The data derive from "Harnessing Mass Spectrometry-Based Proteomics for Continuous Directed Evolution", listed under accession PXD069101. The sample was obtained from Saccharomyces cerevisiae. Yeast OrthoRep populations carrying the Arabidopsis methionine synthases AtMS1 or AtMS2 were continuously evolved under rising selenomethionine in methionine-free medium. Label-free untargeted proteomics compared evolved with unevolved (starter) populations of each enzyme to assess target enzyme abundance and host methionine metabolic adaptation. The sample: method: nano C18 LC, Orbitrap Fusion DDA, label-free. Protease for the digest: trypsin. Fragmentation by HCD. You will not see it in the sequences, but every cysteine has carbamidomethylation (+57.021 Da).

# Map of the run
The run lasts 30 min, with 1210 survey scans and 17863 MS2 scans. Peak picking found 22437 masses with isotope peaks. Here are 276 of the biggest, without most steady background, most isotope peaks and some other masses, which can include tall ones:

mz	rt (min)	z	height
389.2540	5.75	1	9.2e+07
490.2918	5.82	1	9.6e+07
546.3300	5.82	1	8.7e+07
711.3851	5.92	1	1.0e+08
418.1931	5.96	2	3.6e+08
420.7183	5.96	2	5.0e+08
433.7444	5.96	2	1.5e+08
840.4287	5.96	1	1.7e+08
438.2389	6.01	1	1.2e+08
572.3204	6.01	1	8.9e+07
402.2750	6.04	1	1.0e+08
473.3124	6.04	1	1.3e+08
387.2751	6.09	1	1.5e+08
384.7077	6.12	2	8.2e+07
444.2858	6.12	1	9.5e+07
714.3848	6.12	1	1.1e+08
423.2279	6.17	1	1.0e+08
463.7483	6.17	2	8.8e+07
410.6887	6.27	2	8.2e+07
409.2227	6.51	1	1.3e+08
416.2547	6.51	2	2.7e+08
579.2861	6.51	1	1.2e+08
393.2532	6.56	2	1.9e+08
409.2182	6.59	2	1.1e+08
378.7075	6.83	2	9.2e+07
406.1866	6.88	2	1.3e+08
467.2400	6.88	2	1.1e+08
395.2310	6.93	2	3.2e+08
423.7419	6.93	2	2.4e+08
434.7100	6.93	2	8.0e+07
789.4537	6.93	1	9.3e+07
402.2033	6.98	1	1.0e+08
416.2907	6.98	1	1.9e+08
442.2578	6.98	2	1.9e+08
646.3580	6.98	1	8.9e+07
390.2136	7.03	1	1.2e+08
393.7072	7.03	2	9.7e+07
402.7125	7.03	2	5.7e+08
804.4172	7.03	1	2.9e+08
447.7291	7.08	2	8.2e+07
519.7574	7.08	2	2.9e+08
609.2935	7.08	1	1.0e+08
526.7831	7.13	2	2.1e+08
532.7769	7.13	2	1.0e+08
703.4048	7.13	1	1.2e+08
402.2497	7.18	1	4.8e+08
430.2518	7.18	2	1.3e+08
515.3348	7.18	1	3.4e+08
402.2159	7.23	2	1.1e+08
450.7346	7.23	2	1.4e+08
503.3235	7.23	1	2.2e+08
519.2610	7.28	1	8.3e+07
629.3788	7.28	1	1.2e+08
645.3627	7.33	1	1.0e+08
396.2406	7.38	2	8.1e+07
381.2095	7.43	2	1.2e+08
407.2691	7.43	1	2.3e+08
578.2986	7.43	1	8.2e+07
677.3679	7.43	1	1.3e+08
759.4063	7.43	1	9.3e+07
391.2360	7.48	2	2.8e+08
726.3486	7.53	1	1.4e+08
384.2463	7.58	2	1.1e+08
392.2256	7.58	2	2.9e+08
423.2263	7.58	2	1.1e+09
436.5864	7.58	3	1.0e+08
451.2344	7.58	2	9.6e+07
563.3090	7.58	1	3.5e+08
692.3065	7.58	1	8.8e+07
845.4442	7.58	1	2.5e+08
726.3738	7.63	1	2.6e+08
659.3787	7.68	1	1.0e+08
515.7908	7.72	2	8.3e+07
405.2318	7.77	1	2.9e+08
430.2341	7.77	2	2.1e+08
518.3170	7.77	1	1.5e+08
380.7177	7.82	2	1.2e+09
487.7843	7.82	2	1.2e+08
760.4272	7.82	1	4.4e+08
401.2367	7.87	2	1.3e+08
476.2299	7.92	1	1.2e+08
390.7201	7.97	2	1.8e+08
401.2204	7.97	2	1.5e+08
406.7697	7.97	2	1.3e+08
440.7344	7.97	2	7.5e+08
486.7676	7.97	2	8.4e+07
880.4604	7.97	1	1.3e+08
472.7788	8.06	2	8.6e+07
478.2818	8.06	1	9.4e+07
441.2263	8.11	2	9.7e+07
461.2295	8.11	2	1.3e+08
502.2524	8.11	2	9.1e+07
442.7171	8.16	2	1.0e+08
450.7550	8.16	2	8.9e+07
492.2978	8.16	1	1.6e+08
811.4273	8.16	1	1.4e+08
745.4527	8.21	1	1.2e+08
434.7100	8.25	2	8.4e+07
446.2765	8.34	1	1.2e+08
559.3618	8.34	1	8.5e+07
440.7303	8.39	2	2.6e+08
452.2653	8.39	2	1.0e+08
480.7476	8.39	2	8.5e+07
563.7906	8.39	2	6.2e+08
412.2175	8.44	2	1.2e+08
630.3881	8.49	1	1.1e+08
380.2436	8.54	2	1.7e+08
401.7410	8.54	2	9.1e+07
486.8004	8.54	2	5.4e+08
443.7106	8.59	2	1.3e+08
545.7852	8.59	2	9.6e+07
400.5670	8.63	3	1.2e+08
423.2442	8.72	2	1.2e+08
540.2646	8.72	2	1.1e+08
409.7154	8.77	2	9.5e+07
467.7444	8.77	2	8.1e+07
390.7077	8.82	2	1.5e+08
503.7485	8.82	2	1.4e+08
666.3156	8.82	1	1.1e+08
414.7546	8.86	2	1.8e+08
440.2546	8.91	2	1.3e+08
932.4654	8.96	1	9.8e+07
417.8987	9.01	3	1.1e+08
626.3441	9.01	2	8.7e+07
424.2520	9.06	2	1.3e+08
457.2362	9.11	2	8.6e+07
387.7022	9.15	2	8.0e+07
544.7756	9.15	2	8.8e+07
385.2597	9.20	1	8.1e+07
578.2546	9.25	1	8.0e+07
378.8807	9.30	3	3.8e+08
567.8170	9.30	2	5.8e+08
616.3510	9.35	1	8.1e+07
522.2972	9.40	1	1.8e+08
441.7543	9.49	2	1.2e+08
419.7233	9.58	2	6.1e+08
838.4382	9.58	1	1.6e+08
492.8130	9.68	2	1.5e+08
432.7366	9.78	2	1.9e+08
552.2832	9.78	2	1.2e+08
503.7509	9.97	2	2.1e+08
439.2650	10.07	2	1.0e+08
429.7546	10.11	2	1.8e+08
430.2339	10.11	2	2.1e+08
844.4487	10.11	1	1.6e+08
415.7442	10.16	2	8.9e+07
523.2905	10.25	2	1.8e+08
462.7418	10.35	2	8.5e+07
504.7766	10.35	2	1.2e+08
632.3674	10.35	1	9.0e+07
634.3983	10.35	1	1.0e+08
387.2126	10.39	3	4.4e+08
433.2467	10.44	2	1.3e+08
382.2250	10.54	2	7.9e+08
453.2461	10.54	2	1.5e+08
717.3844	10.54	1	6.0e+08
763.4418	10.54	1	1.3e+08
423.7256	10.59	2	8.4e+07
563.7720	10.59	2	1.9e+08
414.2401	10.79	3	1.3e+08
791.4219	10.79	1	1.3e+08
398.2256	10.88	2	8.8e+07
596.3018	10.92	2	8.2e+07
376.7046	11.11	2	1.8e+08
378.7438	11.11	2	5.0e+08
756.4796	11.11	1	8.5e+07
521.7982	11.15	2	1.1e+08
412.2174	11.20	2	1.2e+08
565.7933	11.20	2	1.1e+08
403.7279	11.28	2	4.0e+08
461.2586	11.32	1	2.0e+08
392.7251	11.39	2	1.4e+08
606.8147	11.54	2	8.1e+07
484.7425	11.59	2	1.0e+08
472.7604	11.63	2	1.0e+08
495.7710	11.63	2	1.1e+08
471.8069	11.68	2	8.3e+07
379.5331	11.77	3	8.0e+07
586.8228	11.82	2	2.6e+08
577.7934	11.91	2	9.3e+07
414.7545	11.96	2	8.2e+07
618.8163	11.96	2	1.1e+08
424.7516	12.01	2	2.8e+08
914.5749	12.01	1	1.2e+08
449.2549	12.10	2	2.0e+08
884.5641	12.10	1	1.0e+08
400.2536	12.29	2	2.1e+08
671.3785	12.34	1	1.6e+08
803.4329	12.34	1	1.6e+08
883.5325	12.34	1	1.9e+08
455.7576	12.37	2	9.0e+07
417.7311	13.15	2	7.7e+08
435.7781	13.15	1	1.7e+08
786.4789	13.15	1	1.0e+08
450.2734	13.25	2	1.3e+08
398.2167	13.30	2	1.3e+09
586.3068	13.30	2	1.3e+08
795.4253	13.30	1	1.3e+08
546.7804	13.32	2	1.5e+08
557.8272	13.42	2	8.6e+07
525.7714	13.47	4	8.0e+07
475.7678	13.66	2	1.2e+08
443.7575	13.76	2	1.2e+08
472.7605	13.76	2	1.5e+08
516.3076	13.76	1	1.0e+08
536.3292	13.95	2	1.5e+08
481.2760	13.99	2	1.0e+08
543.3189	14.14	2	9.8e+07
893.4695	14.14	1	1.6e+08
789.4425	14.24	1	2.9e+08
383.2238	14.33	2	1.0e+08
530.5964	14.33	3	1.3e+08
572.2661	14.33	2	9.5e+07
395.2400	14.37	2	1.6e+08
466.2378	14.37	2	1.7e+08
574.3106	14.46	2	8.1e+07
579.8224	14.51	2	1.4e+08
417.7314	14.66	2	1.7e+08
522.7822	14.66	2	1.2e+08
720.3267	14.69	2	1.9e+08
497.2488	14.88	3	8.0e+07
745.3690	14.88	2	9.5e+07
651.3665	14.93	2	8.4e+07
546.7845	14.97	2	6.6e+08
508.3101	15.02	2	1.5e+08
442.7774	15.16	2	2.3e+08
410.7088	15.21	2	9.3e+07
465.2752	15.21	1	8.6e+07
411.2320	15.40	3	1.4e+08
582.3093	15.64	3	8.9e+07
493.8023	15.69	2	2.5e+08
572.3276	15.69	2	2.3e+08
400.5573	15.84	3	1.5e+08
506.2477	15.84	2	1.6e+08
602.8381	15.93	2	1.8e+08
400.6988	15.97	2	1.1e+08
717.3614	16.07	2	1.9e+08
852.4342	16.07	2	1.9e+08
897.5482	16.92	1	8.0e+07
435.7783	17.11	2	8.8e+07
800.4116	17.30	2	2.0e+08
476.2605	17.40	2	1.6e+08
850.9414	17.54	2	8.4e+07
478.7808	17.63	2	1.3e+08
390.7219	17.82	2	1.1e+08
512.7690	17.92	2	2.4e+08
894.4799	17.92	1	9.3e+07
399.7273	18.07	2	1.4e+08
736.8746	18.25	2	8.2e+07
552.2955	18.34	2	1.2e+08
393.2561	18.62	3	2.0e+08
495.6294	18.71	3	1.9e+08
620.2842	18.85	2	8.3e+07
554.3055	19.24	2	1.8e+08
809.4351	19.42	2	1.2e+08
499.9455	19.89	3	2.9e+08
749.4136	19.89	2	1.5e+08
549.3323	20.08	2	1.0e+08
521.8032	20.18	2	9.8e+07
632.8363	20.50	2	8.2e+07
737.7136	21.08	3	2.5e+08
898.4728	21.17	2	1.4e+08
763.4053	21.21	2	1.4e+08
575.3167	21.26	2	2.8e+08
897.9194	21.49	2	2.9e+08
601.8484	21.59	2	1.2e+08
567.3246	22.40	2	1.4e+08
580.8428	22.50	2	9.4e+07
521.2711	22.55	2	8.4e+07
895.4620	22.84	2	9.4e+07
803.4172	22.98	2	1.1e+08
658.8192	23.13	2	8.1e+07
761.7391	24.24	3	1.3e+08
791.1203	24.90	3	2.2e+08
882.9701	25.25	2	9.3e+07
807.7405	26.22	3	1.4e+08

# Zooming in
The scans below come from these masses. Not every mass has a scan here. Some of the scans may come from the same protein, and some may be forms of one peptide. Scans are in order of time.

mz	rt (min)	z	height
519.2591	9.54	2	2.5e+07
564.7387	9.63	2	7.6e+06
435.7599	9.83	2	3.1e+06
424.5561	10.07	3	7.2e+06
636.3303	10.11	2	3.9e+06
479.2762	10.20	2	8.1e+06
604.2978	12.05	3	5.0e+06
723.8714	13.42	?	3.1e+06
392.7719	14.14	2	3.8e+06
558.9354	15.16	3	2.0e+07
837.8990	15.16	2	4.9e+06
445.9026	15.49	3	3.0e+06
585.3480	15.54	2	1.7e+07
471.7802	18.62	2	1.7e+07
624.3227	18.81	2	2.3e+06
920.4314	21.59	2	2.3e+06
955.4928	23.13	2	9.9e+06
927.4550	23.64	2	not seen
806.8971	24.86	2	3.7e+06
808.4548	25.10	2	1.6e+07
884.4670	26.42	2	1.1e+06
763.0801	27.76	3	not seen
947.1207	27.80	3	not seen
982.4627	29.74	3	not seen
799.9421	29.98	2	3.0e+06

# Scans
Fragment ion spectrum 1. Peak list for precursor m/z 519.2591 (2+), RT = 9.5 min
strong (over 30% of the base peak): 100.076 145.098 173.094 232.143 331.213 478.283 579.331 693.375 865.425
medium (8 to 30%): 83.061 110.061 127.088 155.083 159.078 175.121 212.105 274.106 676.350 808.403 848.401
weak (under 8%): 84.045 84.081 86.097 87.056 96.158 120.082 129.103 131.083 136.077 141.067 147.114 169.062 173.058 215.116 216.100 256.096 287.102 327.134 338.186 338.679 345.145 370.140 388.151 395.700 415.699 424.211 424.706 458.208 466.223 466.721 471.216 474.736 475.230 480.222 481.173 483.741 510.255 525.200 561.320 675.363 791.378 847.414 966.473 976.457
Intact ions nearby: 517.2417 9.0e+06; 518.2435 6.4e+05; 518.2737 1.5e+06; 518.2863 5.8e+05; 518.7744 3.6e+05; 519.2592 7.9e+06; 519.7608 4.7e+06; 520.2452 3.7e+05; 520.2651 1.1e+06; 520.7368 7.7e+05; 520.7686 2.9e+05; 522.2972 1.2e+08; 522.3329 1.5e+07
Candidate: ATGDNTFVGR
ID confidence: firm
From: Plasma membrane ATPase 1 (PMA1, P05030) (or a close relative)
Ions assigned: 175.12 = y1, 232.14 = y2, 331.21 = y3, 478.28 = y4, 579.33 = y5, 693.38 = y6, 808.40 = y7, 865.43 = y8, 966.47 = y9, 483.74 = y9 2+, 173.09 = b2, 345.15 = b4, 215.12 = y2-NH3, 561.32 = y5-H2O, 675.36 = y6-H2O, 676.35 = y6-NH3, 338.19 = y6-H2O 2+, 338.68 = y6-NH3 2+, 791.38 = y7-NH3, 395.70 = y7-H2O 2+, 847.41 = y8-H2O, 848.40 = y8-NH3, 424.21 = y8-H2O 2+, 424.71 = y8-NH3 2+, 474.74 = y9-H2O 2+, 475.23 = y9-NH3 2+, 155.08 = b2-H2O, 212.11 = b3-H2O, 327.13 = b4-H2O, 145.10 = a2, 510.26 = precursor-H2O 2+, 131.08 = TG-CO internal, 141.07 = TG-H2O internal, 159.08 = TG internal, 173.06 = GD internal, 216.10 = NT internal, 256.10 = TGD-H2O internal, 274.11 = TGD internal, 287.10 = GDN internal, 388.15 = TGDN internal, 87.06 = imm. N, 120.08 = imm. F

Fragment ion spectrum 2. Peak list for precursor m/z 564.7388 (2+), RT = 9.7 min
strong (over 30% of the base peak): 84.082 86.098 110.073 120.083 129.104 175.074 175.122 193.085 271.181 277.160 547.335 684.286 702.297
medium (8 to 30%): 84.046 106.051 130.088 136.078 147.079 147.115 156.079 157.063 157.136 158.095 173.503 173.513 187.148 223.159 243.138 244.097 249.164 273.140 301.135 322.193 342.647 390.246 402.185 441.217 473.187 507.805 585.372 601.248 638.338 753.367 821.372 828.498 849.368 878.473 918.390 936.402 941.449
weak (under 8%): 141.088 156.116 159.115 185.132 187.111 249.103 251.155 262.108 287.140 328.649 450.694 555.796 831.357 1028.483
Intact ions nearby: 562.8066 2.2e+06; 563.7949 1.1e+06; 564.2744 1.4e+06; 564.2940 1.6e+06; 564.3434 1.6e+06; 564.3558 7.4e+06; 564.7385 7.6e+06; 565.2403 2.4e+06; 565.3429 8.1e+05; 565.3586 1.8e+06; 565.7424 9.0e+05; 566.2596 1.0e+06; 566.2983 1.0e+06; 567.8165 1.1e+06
Candidate: HYGDQTFSSS
ID confidence: firm
From: Plasma membrane ATPase 1 (PMA1, P05030)
Ions assigned: 106.05 = y1, 193.09 = y2, 301.14 = b2, 473.19 = b4, 601.25 = b5, 702.30 = b6, 849.37 = b7, 936.40 = b8, 175.07 = y2-H2O, 262.11 = y3-H2O, 684.29 = b6-H2O, 342.65 = b6-H2O 2+, 831.36 = b7-H2O, 918.39 = b8-H2O, 273.14 = a2, 821.37 = a7, 84.05 = imm. Q-NH3, 110.07 = imm. H, 120.08 = imm. F, 136.08 = imm. Y

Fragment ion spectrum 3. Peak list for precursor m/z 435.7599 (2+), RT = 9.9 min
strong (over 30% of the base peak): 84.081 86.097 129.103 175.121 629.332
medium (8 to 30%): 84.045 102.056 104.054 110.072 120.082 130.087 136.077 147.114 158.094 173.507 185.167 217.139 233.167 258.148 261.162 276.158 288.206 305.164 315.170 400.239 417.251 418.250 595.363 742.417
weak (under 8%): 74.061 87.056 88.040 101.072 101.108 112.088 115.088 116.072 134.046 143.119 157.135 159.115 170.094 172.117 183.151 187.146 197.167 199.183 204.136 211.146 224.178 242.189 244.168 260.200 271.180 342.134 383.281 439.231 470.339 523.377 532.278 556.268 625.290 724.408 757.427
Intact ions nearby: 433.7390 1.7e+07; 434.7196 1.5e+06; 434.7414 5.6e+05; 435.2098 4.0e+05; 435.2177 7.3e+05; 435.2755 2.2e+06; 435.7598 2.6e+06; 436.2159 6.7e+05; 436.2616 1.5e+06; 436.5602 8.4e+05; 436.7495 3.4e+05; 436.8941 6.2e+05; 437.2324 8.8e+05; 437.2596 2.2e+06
Candidate: KLPDELR
ID confidence: firm
From: Putative glucokinase-2 (EMI2, Q04409)
Ions assigned: 175.12 = y1, 288.21 = y2, 417.25 = y3, 532.28 = y4, 629.33 = y5, 315.17 = y5 2+, 742.42 = y6, 242.19 = b2, 158.09 = y1-NH3, 271.18 = y2-NH3, 724.41 = y6-H2O, 224.18 = b2-H2O, 101.11 = a1, 342.13 = PDE internal, 84.05 = imm. E-H2O, 84.08 = imm. K-NH3, 86.10 = imm. L/I, 88.04 = imm. D, 102.06 = imm. E, 112.09 = imm. R-NH3

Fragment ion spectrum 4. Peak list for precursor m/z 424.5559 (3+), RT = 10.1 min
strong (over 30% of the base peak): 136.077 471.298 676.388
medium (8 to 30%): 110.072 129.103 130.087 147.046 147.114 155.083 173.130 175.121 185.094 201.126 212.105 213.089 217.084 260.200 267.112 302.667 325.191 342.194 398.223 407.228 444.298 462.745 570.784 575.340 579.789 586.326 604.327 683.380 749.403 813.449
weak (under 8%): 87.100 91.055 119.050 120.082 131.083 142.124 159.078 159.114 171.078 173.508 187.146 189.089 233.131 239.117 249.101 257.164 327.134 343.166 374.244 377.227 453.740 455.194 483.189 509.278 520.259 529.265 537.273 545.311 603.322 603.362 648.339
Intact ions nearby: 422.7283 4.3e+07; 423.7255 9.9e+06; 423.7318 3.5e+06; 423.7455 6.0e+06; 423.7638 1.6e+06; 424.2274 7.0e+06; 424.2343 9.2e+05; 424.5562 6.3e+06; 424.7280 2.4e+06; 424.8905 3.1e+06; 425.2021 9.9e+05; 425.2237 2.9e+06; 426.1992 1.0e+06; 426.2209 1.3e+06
Candidate: ITDEHTMAVVR
ID confidence: firm
From: Protein ARG5,6, mitochondrial (ARG5,6, Q01217)
Ions assigned: 175.12 = y1, 444.30 = y4, 575.34 = y5, 676.39 = y6, 813.45 = y7, 407.23 = y7 2+, 529.27 = y9 2+, 579.79 = y10 2+, 257.16 = y2-NH3, 398.22 = y7-H2O 2+, 462.75 = y8-H2O 2+, 520.26 = y9-H2O 2+, 570.78 = y10-H2O 2+, 187.15 = a2, 483.19 = TDEH internal, 110.07 = imm. H
Another precursor seems to contribute: YPDPNIK/2 at m/z 423.73, with 147.11 = y1, 260.20 = y2, 374.24 = y3, 471.30 = y4, 586.33 = y5, 683.38 = y6

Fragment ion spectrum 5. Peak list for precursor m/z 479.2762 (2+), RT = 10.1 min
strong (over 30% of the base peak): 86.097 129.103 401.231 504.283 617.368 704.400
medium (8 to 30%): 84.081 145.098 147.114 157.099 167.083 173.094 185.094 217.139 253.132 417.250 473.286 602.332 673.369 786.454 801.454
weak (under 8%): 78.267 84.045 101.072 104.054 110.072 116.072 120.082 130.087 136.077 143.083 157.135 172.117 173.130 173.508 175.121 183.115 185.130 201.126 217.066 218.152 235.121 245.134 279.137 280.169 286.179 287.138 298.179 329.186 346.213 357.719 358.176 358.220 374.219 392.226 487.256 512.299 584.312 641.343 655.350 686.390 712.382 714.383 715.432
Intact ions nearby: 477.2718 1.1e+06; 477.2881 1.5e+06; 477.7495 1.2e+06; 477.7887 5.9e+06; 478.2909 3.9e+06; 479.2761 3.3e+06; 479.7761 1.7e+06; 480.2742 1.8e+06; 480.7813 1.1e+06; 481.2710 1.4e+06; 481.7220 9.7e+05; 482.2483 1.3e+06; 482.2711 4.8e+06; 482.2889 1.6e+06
Candidate: no confident match

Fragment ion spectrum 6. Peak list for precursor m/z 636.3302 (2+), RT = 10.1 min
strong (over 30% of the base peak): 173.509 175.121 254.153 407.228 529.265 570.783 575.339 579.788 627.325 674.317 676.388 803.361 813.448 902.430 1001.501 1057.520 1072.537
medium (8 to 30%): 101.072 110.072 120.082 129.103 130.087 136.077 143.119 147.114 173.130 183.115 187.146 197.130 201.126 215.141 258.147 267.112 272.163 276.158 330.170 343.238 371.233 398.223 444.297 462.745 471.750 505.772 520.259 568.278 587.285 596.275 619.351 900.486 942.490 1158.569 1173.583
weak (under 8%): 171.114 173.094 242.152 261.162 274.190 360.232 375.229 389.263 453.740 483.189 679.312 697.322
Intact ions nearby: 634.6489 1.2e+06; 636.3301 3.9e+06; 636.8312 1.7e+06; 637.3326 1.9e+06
The same neutral mass as scan 4, at another charge and at about the same time. Recurring here: that scan's y1, y4, y5, y6, y7, y7 2+, y9 2+ and y10 2+.
Candidate: ITDEHTMAVVR
ID confidence: firm
From: Protein ARG5,6, mitochondrial (ARG5,6, Q01217)
Ions assigned: 175.12 = y1, 274.19 = y2, 444.30 = y4, 575.34 = y5, 676.39 = y6, 813.45 = y7, 407.23 = y7 2+, 942.49 = y8, 471.75 = y8 2+, 1057.52 = y9, 529.27 = y9 2+, 1158.57 = y10, 579.79 = y10 2+, 215.14 = b2, 330.17 = b3, 596.28 = b5, 697.32 = b6, 398.22 = y7-H2O 2+, 462.75 = y8-H2O 2+, 520.26 = y9-H2O 2+, 570.78 = y10-H2O 2+, 197.13 = b2-H2O, 679.31 = b6-H2O, 187.15 = a2, 568.28 = a5, 627.33 = precursor-H2O 2+, 143.12 = AV-CO internal, 171.11 = AV internal, 267.11 = EH internal, 483.19 = TDEH internal, 110.07 = imm. H

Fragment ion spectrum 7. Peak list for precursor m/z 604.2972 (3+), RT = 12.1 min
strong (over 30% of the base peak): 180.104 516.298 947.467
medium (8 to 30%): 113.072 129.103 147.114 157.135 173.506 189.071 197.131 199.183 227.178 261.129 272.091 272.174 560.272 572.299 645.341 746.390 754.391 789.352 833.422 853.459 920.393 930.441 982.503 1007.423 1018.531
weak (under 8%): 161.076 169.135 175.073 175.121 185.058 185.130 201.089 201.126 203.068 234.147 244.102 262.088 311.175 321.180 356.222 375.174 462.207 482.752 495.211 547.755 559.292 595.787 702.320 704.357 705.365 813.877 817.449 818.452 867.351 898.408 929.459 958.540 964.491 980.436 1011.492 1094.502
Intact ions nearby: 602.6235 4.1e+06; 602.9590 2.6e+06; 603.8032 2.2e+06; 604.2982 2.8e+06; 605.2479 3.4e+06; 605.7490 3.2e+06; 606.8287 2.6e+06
Candidate: AIDSQGDLLSNHPDNSK
ID confidence: fair
From: Methylenetetrahydrofolate reductase 2 (MET13, P53128), if the peptide is right
Ions assigned: 147.11 = y1, 234.15 = y2, 560.27 = y5, 898.41 = y8, 1011.49 = y9, 813.88 = y15 2+, 185.13 = b2, 129.10 = y1-H2O, 157.14 = a2

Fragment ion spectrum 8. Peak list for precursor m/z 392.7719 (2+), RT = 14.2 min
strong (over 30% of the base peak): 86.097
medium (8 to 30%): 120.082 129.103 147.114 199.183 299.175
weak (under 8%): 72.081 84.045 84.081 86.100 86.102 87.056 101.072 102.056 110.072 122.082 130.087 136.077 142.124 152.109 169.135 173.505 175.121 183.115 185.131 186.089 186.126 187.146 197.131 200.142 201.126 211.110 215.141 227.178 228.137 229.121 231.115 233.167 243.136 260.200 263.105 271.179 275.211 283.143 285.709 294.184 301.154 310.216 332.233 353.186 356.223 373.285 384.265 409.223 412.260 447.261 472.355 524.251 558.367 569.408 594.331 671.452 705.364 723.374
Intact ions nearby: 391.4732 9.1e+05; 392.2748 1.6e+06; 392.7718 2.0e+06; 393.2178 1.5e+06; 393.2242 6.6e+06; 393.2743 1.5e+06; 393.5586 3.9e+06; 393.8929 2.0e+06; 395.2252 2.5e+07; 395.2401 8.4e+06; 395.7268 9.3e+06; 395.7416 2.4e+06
Candidate: IIANIIK
ID confidence: tentative
From: Exportin-1 (CRM1, P30822) (or a close relative), if the peptide is right
Ions assigned: 147.11 = y1, 260.20 = y2, 373.29 = y3, 558.37 = y5, 671.45 = y6, 227.18 = b2, 412.26 = b4, 129.10 = y1-H2O, 130.09 = y1-NH3, 199.18 = a2, 384.27 = a4, 185.13 = IA internal, 186.09 = AN internal, 200.14 = NI-CO internal, 228.14 = NI internal, 299.18 = IAN internal, 84.08 = imm. K-NH3, 86.10 = imm. L/I, 87.06 = imm. N

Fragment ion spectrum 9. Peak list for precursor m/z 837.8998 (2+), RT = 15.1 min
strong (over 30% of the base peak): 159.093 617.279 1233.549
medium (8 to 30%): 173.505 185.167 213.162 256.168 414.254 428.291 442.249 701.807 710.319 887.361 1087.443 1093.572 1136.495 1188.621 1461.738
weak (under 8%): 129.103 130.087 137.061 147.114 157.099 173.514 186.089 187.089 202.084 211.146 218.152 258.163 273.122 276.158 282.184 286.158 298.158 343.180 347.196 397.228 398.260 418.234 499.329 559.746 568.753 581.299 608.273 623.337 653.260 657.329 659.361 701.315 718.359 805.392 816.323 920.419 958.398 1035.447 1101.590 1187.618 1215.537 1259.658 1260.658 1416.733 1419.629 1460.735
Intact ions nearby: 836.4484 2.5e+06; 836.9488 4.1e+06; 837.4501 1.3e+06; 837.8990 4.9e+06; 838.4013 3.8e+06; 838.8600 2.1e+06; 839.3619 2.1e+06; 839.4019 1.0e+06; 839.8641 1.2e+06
Candidate: VGVWPTDDSHYAAEK
ID confidence: firm
From: Glucan 1,3-beta-glucosidase (BGL2, P15703)
Ions assigned: 147.11 = y1, 276.16 = y2, 347.20 = y3, 418.23 = y4, 581.30 = y5, 718.36 = y6, 805.39 = y7, 920.42 = y8, 1035.45 = y9, 1136.50 = y10, 568.75 = y10 2+, 1233.55 = y11, 617.28 = y11 2+, 1419.63 = y12, 710.32 = y12 2+, 157.10 = b2, 256.17 = b3, 442.25 = b4, 130.09 = y1-NH3, 559.75 = y10-H2O 2+, 1215.54 = y11-H2O, 608.27 = y11-H2O 2+, 701.32 = y12-H2O 2+, 701.81 = y12-NH3 2+, 129.10 = a2, 414.25 = a4, 258.16 = VW-CO internal, 286.16 = VW internal, 343.18 = GVW internal, 653.26 = PTDDSH internal, 159.09 = imm. W

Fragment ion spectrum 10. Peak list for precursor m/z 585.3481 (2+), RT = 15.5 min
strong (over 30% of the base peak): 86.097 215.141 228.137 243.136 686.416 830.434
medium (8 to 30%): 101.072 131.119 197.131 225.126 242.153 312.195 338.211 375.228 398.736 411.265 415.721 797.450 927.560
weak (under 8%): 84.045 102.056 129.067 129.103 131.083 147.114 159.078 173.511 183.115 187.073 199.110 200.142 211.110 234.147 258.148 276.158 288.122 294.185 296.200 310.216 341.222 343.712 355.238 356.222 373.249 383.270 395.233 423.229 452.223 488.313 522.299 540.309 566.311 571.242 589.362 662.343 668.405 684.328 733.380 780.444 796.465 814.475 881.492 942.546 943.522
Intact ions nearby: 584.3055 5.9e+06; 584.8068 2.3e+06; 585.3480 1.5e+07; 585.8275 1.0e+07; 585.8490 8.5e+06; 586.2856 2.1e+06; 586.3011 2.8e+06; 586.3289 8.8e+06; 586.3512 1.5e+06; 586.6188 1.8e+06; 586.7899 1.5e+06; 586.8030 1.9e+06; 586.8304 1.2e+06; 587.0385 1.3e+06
Candidate: EILQPTIVEK
ID confidence: firm
From: Methylenetetrahydrofolate reductase 2 (MET13, P53128)
Ions assigned: 147.11 = y1, 276.16 = y2, 375.23 = y3, 488.31 = y4, 589.36 = y5, 686.42 = y6, 343.71 = y6 2+, 814.48 = y7, 927.56 = y8, 243.14 = b2, 356.22 = b3, 129.10 = y1-H2O, 258.15 = y2-H2O, 668.41 = y6-H2O, 796.47 = y7-H2O, 797.45 = y7-NH3, 398.74 = y7-H2O 2+, 225.13 = b2-H2O, 338.21 = b3-H2O, 102.06 = a1, 215.14 = a2, 199.11 = PT internal, 242.15 = LQ internal, 294.19 = PTI-H2O internal, 312.20 = PTI internal, 355.24 = ILQ internal, 411.27 = PTIV internal, 540.31 = PTIVE internal, 84.05 = imm. E-H2O, 86.10 = imm. L/I, 101.07 = imm. Q

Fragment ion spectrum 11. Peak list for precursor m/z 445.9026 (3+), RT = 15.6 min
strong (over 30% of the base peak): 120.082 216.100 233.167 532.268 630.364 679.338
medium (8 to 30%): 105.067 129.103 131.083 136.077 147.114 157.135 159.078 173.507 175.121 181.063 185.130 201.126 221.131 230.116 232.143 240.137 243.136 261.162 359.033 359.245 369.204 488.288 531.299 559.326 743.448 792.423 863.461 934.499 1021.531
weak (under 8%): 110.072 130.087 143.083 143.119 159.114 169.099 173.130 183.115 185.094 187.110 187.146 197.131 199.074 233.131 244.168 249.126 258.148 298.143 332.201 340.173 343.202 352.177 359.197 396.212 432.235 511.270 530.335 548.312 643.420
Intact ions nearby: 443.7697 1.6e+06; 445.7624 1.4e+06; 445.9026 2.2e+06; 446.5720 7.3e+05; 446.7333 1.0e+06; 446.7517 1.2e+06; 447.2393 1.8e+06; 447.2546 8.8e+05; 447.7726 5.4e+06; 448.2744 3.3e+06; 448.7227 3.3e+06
Candidate: SQVSAALFYHGR
ID confidence: firm
From: Sulfite reductase [NADPH] flavoprotein component (MET10, P39692)
Ions assigned: 175.12 = y1, 232.14 = y2, 369.20 = y3, 532.27 = y4, 679.34 = y5, 340.17 = y5 2+, 792.42 = y6, 863.46 = y7, 432.24 = y7 2+, 934.50 = y8, 1021.53 = y9, 511.27 = y9 2+, 216.10 = b2, 352.18 = y3-NH3, 199.07 = b2-NH3, 298.14 = b3-NH3, 230.12 = SAA internal, 240.14 = VSA-H2O internal, 258.15 = VSA internal, 332.20 = ALF internal, 343.20 = SAAL internal, 110.07 = imm. H, 120.08 = imm. F, 136.08 = imm. Y

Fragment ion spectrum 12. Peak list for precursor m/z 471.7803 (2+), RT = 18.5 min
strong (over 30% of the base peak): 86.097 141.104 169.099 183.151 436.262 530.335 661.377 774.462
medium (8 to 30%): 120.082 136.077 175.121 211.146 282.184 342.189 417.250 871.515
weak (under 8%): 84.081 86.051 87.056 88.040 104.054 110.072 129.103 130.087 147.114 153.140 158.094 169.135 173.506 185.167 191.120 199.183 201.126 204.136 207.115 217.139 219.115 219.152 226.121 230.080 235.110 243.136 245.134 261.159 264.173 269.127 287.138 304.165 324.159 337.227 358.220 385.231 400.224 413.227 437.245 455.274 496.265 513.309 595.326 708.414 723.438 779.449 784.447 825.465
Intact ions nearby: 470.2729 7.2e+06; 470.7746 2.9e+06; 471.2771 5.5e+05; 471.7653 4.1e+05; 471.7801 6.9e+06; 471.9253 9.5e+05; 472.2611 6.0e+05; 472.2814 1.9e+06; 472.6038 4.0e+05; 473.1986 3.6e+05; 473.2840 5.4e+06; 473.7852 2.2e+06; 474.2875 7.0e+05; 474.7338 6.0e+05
Candidate: APLMILER
ID confidence: firm
From: Methylenetetrahydrofolate reductase 2 (MET13, P53128)
Ions assigned: 175.12 = y1, 304.17 = y2, 417.25 = y3, 530.34 = y4, 661.38 = y5, 774.46 = y6, 871.52 = y7, 436.26 = y7 2+, 169.10 = b2, 282.18 = b3, 413.23 = b4, 158.09 = y1-NH3, 287.14 = y2-NH3, 400.22 = y3-NH3, 513.31 = y4-NH3, 264.17 = b3-H2O, 141.10 = a2, 385.23 = a4, 183.15 = PL-CO internal, 211.15 = PL internal, 217.14 = LM-CO internal, 243.14 = LE internal, 245.13 = LM internal, 342.19 = PLM internal, 358.22 = LMI internal, 455.27 = PLMI internal, 86.10 = imm. L/I, 104.05 = imm. M

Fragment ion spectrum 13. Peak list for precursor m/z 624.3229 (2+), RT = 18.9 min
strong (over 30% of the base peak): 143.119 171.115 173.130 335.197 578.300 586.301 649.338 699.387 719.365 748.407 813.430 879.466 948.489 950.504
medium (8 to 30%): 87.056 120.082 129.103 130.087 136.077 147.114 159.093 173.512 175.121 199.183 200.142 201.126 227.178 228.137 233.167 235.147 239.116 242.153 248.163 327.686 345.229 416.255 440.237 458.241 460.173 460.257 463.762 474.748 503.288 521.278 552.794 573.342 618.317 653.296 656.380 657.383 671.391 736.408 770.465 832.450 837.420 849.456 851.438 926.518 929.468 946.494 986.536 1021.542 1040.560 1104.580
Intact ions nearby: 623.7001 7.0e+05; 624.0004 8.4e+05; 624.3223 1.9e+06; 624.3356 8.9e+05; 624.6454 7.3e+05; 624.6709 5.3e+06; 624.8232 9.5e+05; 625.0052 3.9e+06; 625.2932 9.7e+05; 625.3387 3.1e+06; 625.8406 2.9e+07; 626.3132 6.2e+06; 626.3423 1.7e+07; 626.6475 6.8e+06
Candidate: GIEPDYIDGIR
ID confidence: firm
From: Protein ARG5,6, mitochondrial (ARG5,6, Q01217)
Ions assigned: 175.12 = y1, 345.23 = y3, 460.26 = y4, 573.34 = y5, 736.41 = y6, 851.44 = y7, 948.49 = y8, 474.75 = y8 2+, 171.12 = b2, 143.12 = a2, 136.08 = imm. Y

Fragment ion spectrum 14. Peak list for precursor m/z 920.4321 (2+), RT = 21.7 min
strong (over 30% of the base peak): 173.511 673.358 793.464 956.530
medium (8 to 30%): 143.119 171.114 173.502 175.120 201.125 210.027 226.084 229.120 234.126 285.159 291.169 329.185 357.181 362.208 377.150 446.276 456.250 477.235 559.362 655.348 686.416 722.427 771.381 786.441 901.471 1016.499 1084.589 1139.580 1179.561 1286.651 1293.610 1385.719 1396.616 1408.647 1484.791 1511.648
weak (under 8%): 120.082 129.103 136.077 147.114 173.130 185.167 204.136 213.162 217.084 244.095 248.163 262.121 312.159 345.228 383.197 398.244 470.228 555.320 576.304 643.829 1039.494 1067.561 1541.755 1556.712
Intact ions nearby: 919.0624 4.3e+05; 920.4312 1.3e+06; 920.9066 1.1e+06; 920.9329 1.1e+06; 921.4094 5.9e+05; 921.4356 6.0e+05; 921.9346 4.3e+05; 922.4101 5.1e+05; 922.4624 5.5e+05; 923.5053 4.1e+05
Candidate: GINFDNYDDIPVDASGK
ID confidence: firm
From: ATP-dependent RNA helicase DED1 (DED1, P06634)
Ions assigned: 147.11 = y1, 204.14 = y2, 291.17 = y3, 362.21 = y4, 477.24 = y5, 576.30 = y6, 673.36 = y7, 786.44 = y8, 901.47 = y9, 1016.50 = y10, 1179.56 = y11, 1293.61 = y12, 1408.65 = y13, 171.11 = b2, 285.16 = b3, 129.10 = y1-H2O, 655.35 = y7-H2O, 143.12 = a2, 312.16 = PVD internal, 377.15 = NFD internal, 383.20 = PVDA internal, 470.23 = PVDAS internal, 120.08 = imm. F, 136.08 = imm. Y

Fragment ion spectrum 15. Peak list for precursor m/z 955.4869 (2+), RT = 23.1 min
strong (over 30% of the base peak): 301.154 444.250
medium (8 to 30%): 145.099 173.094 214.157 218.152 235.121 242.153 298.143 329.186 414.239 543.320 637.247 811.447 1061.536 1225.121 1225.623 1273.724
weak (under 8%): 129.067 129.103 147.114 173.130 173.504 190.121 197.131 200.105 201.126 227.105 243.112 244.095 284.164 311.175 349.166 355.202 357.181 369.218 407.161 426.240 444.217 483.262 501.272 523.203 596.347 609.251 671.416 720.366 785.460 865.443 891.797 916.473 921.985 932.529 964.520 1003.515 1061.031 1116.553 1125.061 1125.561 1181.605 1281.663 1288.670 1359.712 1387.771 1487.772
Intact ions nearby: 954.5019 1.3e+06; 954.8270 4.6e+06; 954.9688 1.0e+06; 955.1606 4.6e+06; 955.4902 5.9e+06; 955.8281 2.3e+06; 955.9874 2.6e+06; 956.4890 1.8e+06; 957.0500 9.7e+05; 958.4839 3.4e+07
Candidate: (ac)-MDPHNPIVLDQGTGFVK
ID confidence: good
From: Actin-related protein 2 (ARP2, P32381)
Ions assigned: 147.11 = y1, 964.52 = y9, 1273.72 = y12, 1387.77 = y13, 811.45 = y15 2+, 523.20 = b4, 637.25 = b5, 129.10 = y1-H2O, 609.25 = a5

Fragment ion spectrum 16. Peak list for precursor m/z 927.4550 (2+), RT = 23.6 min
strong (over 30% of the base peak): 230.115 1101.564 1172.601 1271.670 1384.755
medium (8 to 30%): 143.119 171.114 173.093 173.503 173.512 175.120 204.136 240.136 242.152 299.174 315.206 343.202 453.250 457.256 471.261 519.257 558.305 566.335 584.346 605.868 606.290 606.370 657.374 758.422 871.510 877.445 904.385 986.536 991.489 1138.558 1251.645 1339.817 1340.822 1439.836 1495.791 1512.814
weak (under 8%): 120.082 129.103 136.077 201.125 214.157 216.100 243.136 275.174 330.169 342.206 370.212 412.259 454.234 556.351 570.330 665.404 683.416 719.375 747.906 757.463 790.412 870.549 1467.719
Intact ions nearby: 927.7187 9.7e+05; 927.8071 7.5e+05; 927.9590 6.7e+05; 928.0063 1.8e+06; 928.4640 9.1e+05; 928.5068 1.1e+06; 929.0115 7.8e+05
Candidate: GSLESELFNSAISGNNSK
ID confidence: good
From: Sulfite reductase [NADPH] flavoprotein component (MET10, P39692)
Ions assigned: 519.26 = y5, 606.29 = y6, 719.38 = y7, 790.41 = y8, 877.45 = y9, 991.49 = y10, 1138.56 = y11, 1251.65 = y12, 1467.72 = y14, 129.10 = y1-H2O, 240.14 = b3-H2O, 120.08 = imm. F

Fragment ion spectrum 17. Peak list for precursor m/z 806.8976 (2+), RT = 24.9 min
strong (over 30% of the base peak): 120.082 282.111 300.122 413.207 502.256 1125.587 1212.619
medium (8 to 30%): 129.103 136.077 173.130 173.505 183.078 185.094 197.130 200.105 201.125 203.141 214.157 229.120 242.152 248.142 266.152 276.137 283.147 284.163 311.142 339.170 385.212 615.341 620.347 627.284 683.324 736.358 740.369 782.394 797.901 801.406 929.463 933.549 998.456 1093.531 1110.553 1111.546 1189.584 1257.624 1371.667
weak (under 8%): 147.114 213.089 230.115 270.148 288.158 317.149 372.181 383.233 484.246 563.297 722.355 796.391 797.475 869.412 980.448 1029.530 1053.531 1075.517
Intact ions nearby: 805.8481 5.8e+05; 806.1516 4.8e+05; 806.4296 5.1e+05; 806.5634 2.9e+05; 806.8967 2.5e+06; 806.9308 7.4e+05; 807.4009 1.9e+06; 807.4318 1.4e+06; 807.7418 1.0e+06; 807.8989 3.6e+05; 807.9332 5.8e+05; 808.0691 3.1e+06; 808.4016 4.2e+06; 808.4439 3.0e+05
Candidate: FYSTQIEELPSDIA
ID confidence: firm
From: ATP-dependent RNA helicase eIF4A (TIF1, P10081)
Ions assigned: 203.14 = y2, 502.26 = y5, 615.34 = y6, 311.14 = b2, 627.28 = b5, 740.37 = b6, 869.41 = b7, 998.46 = b8, 1111.55 = b9, 484.25 = y5-H2O, 722.36 = b6-H2O, 980.45 = b8-H2O, 1093.53 = b9-H2O, 283.15 = a2, 282.11 = PSD-H2O internal, 300.12 = PSD internal, 317.15 = STQ internal, 372.18 = IEE internal, 413.21 = LPSD internal, 120.08 = imm. F, 136.08 = imm. Y

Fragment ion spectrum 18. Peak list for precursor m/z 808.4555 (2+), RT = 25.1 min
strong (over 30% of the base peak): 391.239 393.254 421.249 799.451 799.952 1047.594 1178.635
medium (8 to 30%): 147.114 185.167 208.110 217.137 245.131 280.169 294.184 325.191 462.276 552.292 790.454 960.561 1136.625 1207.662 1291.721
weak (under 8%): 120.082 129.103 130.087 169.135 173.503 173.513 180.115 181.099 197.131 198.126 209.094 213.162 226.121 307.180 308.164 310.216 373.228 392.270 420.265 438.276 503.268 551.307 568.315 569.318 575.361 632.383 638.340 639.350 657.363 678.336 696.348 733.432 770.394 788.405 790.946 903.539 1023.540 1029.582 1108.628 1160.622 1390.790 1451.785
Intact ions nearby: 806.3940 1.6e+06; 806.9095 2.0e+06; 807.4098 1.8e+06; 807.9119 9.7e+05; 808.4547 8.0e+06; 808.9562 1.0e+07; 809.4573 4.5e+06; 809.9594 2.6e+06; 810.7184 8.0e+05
Candidate: QPVIMSGLGTGLAPFK
ID confidence: firm
From: Sulfite reductase [NADPH] flavoprotein component (MET10, P39692)
Ions assigned: 147.11 = y1, 294.18 = y2, 391.24 = y3, 462.28 = y4, 575.36 = y5, 632.38 = y6, 733.43 = y7, 790.45 = y8, 903.54 = y9, 960.56 = y10, 1047.59 = y11, 1178.64 = y12, 1291.72 = y13, 1390.79 = y14, 226.12 = b2, 325.19 = b3, 438.28 = b4, 569.32 = b5, 129.10 = y1-H2O, 130.09 = y1-NH3, 373.23 = y3-H2O, 1029.58 = y11-H2O, 1160.62 = y12-H2O, 208.11 = b2-H2O, 209.09 = b2-NH3, 307.18 = b3-H2O, 308.16 = b3-NH3, 420.27 = b4-H2O, 421.25 = b4-NH3, 551.31 = b5-H2O, 552.29 = b5-NH3, 638.34 = b6-H2O, 696.35 = b7-NH3, 1023.54 = b11-H2O, 1136.63 = b12-H2O, 1207.66 = b13-H2O, 1451.79 = b15-H2O, 198.13 = a2, 799.45 = precursor-H2O 2+, 169.14 = PV-CO internal, 185.17 = VI-CO internal, 197.13 = PV internal, 213.16 = VI internal, 217.14 = PF-CO internal, 245.13 = PF internal, 310.22 = PVI internal, 120.08 = imm. F, 799.95 = precursor-H2O 2+ M+1

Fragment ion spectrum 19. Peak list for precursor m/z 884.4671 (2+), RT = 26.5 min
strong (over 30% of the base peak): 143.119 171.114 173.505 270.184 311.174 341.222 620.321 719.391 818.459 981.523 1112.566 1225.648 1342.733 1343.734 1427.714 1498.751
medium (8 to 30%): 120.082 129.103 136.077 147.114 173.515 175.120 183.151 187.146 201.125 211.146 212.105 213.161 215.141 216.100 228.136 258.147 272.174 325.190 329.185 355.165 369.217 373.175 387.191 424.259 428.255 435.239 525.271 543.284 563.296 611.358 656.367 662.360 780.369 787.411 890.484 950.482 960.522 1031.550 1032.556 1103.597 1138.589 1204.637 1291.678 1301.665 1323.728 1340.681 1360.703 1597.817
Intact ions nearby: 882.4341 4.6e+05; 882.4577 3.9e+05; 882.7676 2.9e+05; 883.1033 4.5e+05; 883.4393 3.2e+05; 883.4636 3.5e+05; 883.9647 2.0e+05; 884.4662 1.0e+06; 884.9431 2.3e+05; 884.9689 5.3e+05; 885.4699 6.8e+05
Candidate: AVVASDIMYVVGQYPR
ID confidence: firm
From: Exportin-1 (CRM1, P30822)
Ions assigned: 175.12 = y1, 272.17 = y2, 435.24 = y3, 563.30 = y4, 620.32 = y5, 719.39 = y6, 818.46 = y7, 981.52 = y8, 1112.57 = y9, 1225.65 = y10, 1340.68 = y11, 1427.71 = y12, 1498.75 = y13, 1597.82 = y14, 171.11 = b2, 270.18 = b3, 341.22 = b4, 428.26 = b5, 543.28 = b6, 656.37 = b7, 787.41 = b8, 950.48 = b9, 525.27 = b6-H2O, 143.12 = a2, 258.15 = VAS internal, 373.18 = VASD internal, 387.19 = ASDI internal, 136.08 = imm. Y

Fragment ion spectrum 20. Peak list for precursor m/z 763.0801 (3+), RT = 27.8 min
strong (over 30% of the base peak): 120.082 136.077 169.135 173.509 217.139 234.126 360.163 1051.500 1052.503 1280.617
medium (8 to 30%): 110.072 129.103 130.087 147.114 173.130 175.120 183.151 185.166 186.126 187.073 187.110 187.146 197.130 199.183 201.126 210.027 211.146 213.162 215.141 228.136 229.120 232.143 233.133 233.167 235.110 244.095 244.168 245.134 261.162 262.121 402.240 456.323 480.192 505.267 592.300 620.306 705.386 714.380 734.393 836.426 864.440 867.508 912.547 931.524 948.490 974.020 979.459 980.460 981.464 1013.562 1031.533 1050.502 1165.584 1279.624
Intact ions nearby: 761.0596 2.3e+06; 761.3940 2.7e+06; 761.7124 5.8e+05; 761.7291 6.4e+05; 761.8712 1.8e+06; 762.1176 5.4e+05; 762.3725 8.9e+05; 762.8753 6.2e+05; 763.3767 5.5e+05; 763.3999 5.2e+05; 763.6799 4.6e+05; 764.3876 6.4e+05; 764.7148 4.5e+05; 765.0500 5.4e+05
Candidate: NFYEDEKLVHVIDDIPLVK as its M+1 isotope
ID confidence: fair
From: Protein ARG5,6, mitochondrial (ARG5,6, Q01217), if the peptide is right
Ions assigned: 147.11 = y1, 456.32 = y4, 912.55 = y8, 931.52 = y16 2+, 262.12 = b2, 129.10 = y1-H2O, 130.09 = y1-NH3, 234.13 = a2, 110.07 = imm. H, 120.08 = imm. F, 136.08 = imm. Y

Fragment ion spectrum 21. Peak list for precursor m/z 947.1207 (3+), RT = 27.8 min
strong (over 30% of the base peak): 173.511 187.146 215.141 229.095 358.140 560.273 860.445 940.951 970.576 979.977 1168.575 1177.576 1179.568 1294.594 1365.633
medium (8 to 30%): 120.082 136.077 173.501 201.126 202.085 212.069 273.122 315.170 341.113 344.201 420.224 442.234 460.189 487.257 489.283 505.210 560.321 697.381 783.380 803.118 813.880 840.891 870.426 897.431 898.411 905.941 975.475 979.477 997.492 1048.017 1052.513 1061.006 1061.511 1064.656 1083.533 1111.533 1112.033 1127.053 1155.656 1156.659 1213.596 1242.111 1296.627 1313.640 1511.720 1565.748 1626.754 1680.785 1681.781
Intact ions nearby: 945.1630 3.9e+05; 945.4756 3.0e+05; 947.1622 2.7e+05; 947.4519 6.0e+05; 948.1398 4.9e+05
Candidate: NNEFLTYFAIDSQGDLLSNHPDNSK
ID confidence: firm
From: Methylenetetrahydrofolate reductase 2 (MET13, P53128)
Ions assigned: 560.27 = y5, 898.41 = y8, 1296.63 = y12, 1511.72 = y14, 1626.75 = y15, 813.88 = y15 2+, 870.43 = y16 2+, 905.94 = y17 2+, 979.48 = y18 2+, 1061.01 = y19 2+, 1111.53 = y20 2+, 229.10 = b2, 358.14 = b3, 505.21 = b4, 1213.60 = b10, 897.43 = y17-NH3 2+, 212.07 = b2-NH3, 341.11 = b3-NH3, 1294.59 = b23-H2O 2+, 273.12 = SQG internal, 315.17 = LSN internal, 120.08 = imm. F, 136.08 = imm. Y, 979.98 = y18 2+ M+1, 1061.51 = y19 2+ M+1, 1112.03 = y20 2+ M+1

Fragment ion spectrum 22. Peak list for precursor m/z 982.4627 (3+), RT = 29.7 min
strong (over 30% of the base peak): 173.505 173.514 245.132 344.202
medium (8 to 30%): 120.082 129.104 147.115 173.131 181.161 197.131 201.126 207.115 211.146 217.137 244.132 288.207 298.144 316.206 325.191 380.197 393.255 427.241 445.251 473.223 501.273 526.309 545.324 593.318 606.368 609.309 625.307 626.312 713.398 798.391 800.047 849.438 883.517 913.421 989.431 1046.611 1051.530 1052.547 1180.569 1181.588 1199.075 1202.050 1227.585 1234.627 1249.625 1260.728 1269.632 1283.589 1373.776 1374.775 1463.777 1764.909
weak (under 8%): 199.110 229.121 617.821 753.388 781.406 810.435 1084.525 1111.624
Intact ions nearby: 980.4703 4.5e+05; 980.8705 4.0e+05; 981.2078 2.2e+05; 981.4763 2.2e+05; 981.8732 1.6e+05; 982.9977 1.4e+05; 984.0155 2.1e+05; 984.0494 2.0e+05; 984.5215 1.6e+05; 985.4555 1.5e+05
Candidate: not identified

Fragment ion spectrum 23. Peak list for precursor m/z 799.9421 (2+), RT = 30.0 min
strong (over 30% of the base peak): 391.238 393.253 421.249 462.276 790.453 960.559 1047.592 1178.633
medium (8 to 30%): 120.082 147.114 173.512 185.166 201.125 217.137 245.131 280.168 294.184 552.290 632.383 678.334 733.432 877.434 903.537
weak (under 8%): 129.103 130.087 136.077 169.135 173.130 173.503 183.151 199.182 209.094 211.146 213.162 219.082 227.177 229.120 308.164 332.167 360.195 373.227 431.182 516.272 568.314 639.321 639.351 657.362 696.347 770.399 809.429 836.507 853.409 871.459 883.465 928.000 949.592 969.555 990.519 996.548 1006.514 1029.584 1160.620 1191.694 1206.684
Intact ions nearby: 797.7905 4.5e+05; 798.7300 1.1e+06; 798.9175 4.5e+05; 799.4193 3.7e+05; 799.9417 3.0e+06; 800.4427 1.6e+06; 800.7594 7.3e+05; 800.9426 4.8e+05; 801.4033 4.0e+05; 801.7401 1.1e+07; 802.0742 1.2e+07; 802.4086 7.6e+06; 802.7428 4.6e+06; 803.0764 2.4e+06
Compared with scan 18, this peptide measures about 17.03 Da lighter. The peaks in common include scan 18's y4, y6, y7, y8, y9, y10, y11 and y12. Moved by the same mass: that scan's b2 to 209.09, b3 to 308.16, b4 to 421.25, b5 to 552.29.
Candidate: (pyro)-QPVIMSGLGTGLAPFK
ID confidence: firm
From: Sulfite reductase [NADPH] flavoprotein component (MET10, P39692)
Ions assigned: 147.11 = y1, 294.18 = y2, 391.24 = y3, 462.28 = y4, 632.38 = y6, 733.43 = y7, 790.45 = y8, 903.54 = y9, 960.56 = y10, 1047.59 = y11, 1178.63 = y12, 209.09 = b2, 308.16 = b3, 421.25 = b4, 552.29 = b5, 639.32 = b6, 696.35 = b7, 809.43 = b8, 129.10 = y1-H2O, 130.09 = y1-NH3, 373.23 = y3-H2O, 1029.58 = y11-H2O, 1160.62 = y12-H2O, 678.33 = b7-H2O, 1006.51 = b11-H2O, 280.17 = a3, 393.25 = a4, 185.17 = VI-CO internal, 213.16 = VI internal, 217.14 = PF-CO internal, 219.08 = MS internal, 245.13 = PF internal, 332.17 = IMS internal, 120.08 = imm. F

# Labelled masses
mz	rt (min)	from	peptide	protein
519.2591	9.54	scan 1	ATGDNTFVGR	PMA1 (or a close relative)
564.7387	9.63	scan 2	HYGDQTFSSS	PMA1
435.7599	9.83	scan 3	KLPDELR	EMI2
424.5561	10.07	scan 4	ITDEHTMAVVR	ARG5,6
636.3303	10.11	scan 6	ITDEHTMAVVR	ARG5,6
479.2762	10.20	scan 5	unknown	-
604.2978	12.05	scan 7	AIDSQGDLLSNHPDNSK (uncertain)	MET13, if the peptide is right
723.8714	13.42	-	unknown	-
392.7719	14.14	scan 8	IIANIIK (uncertain)	CRM1 (or a close relative), if the peptide is right
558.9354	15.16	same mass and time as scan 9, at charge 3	VGVWPTDDSHYAAEK	BGL2
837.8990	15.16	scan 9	VGVWPTDDSHYAAEK	BGL2
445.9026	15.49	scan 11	SQVSAALFYHGR	MET10
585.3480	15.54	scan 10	EILQPTIVEK	MET13
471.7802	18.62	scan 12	APLMILER	MET13
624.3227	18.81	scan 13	GIEPDYIDGIR	ARG5,6
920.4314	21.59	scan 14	GINFDNYDDIPVDASGK	DED1
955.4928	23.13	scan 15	(ac)-MDPHNPIVLDQGTGFVK	ARP2
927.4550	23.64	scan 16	GSLESELFNSAISGNNSK	MET10
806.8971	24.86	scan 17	FYSTQIEELPSDIA	TIF1
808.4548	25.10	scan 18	QPVIMSGLGTGLAPFK	MET10
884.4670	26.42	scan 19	AVVASDIMYVVGQYPR	CRM1
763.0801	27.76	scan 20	NFYEDEKLVHVIDDIPLVK as its M+1 isotope (uncertain)	ARG5,6, if the peptide is right
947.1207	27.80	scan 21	NNEFLTYFAIDSQGDLLSNHPDNSK	MET13
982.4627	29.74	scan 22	unknown	-
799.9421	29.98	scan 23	(pyro)-QPVIMSGLGTGLAPFK	MET10

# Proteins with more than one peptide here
- Scans 1 and 2: 2 peptides of Plasma membrane ATPase 1 (PMA1, P05030). These scans cover residues 240-249 and 262-271 of its 918 residues. 1 of the peptides could also come from a close relative.
- Scans 4, 6 and 13: 2 peptides of Protein ARG5,6, mitochondrial (ARG5,6, Q01217). These scans cover residues 148-169 of its 863 residues. Scan 20 may belong here too.
- Scans 10, 12 and 21: 3 peptides of Methylenetetrahydrofolate reductase 2 (MET13, P53128). These scans cover residues 289-296, 490-514 and 527-536 of its 600 residues. Scan 7 may belong here too.
- Scans 11, 16, 18 and 23: 3 peptides of Sulfite reductase [NADPH] flavoprotein component (MET10, P39692). These scans cover residues 257-274, 319-330 and 883-898 of its 1035 residues.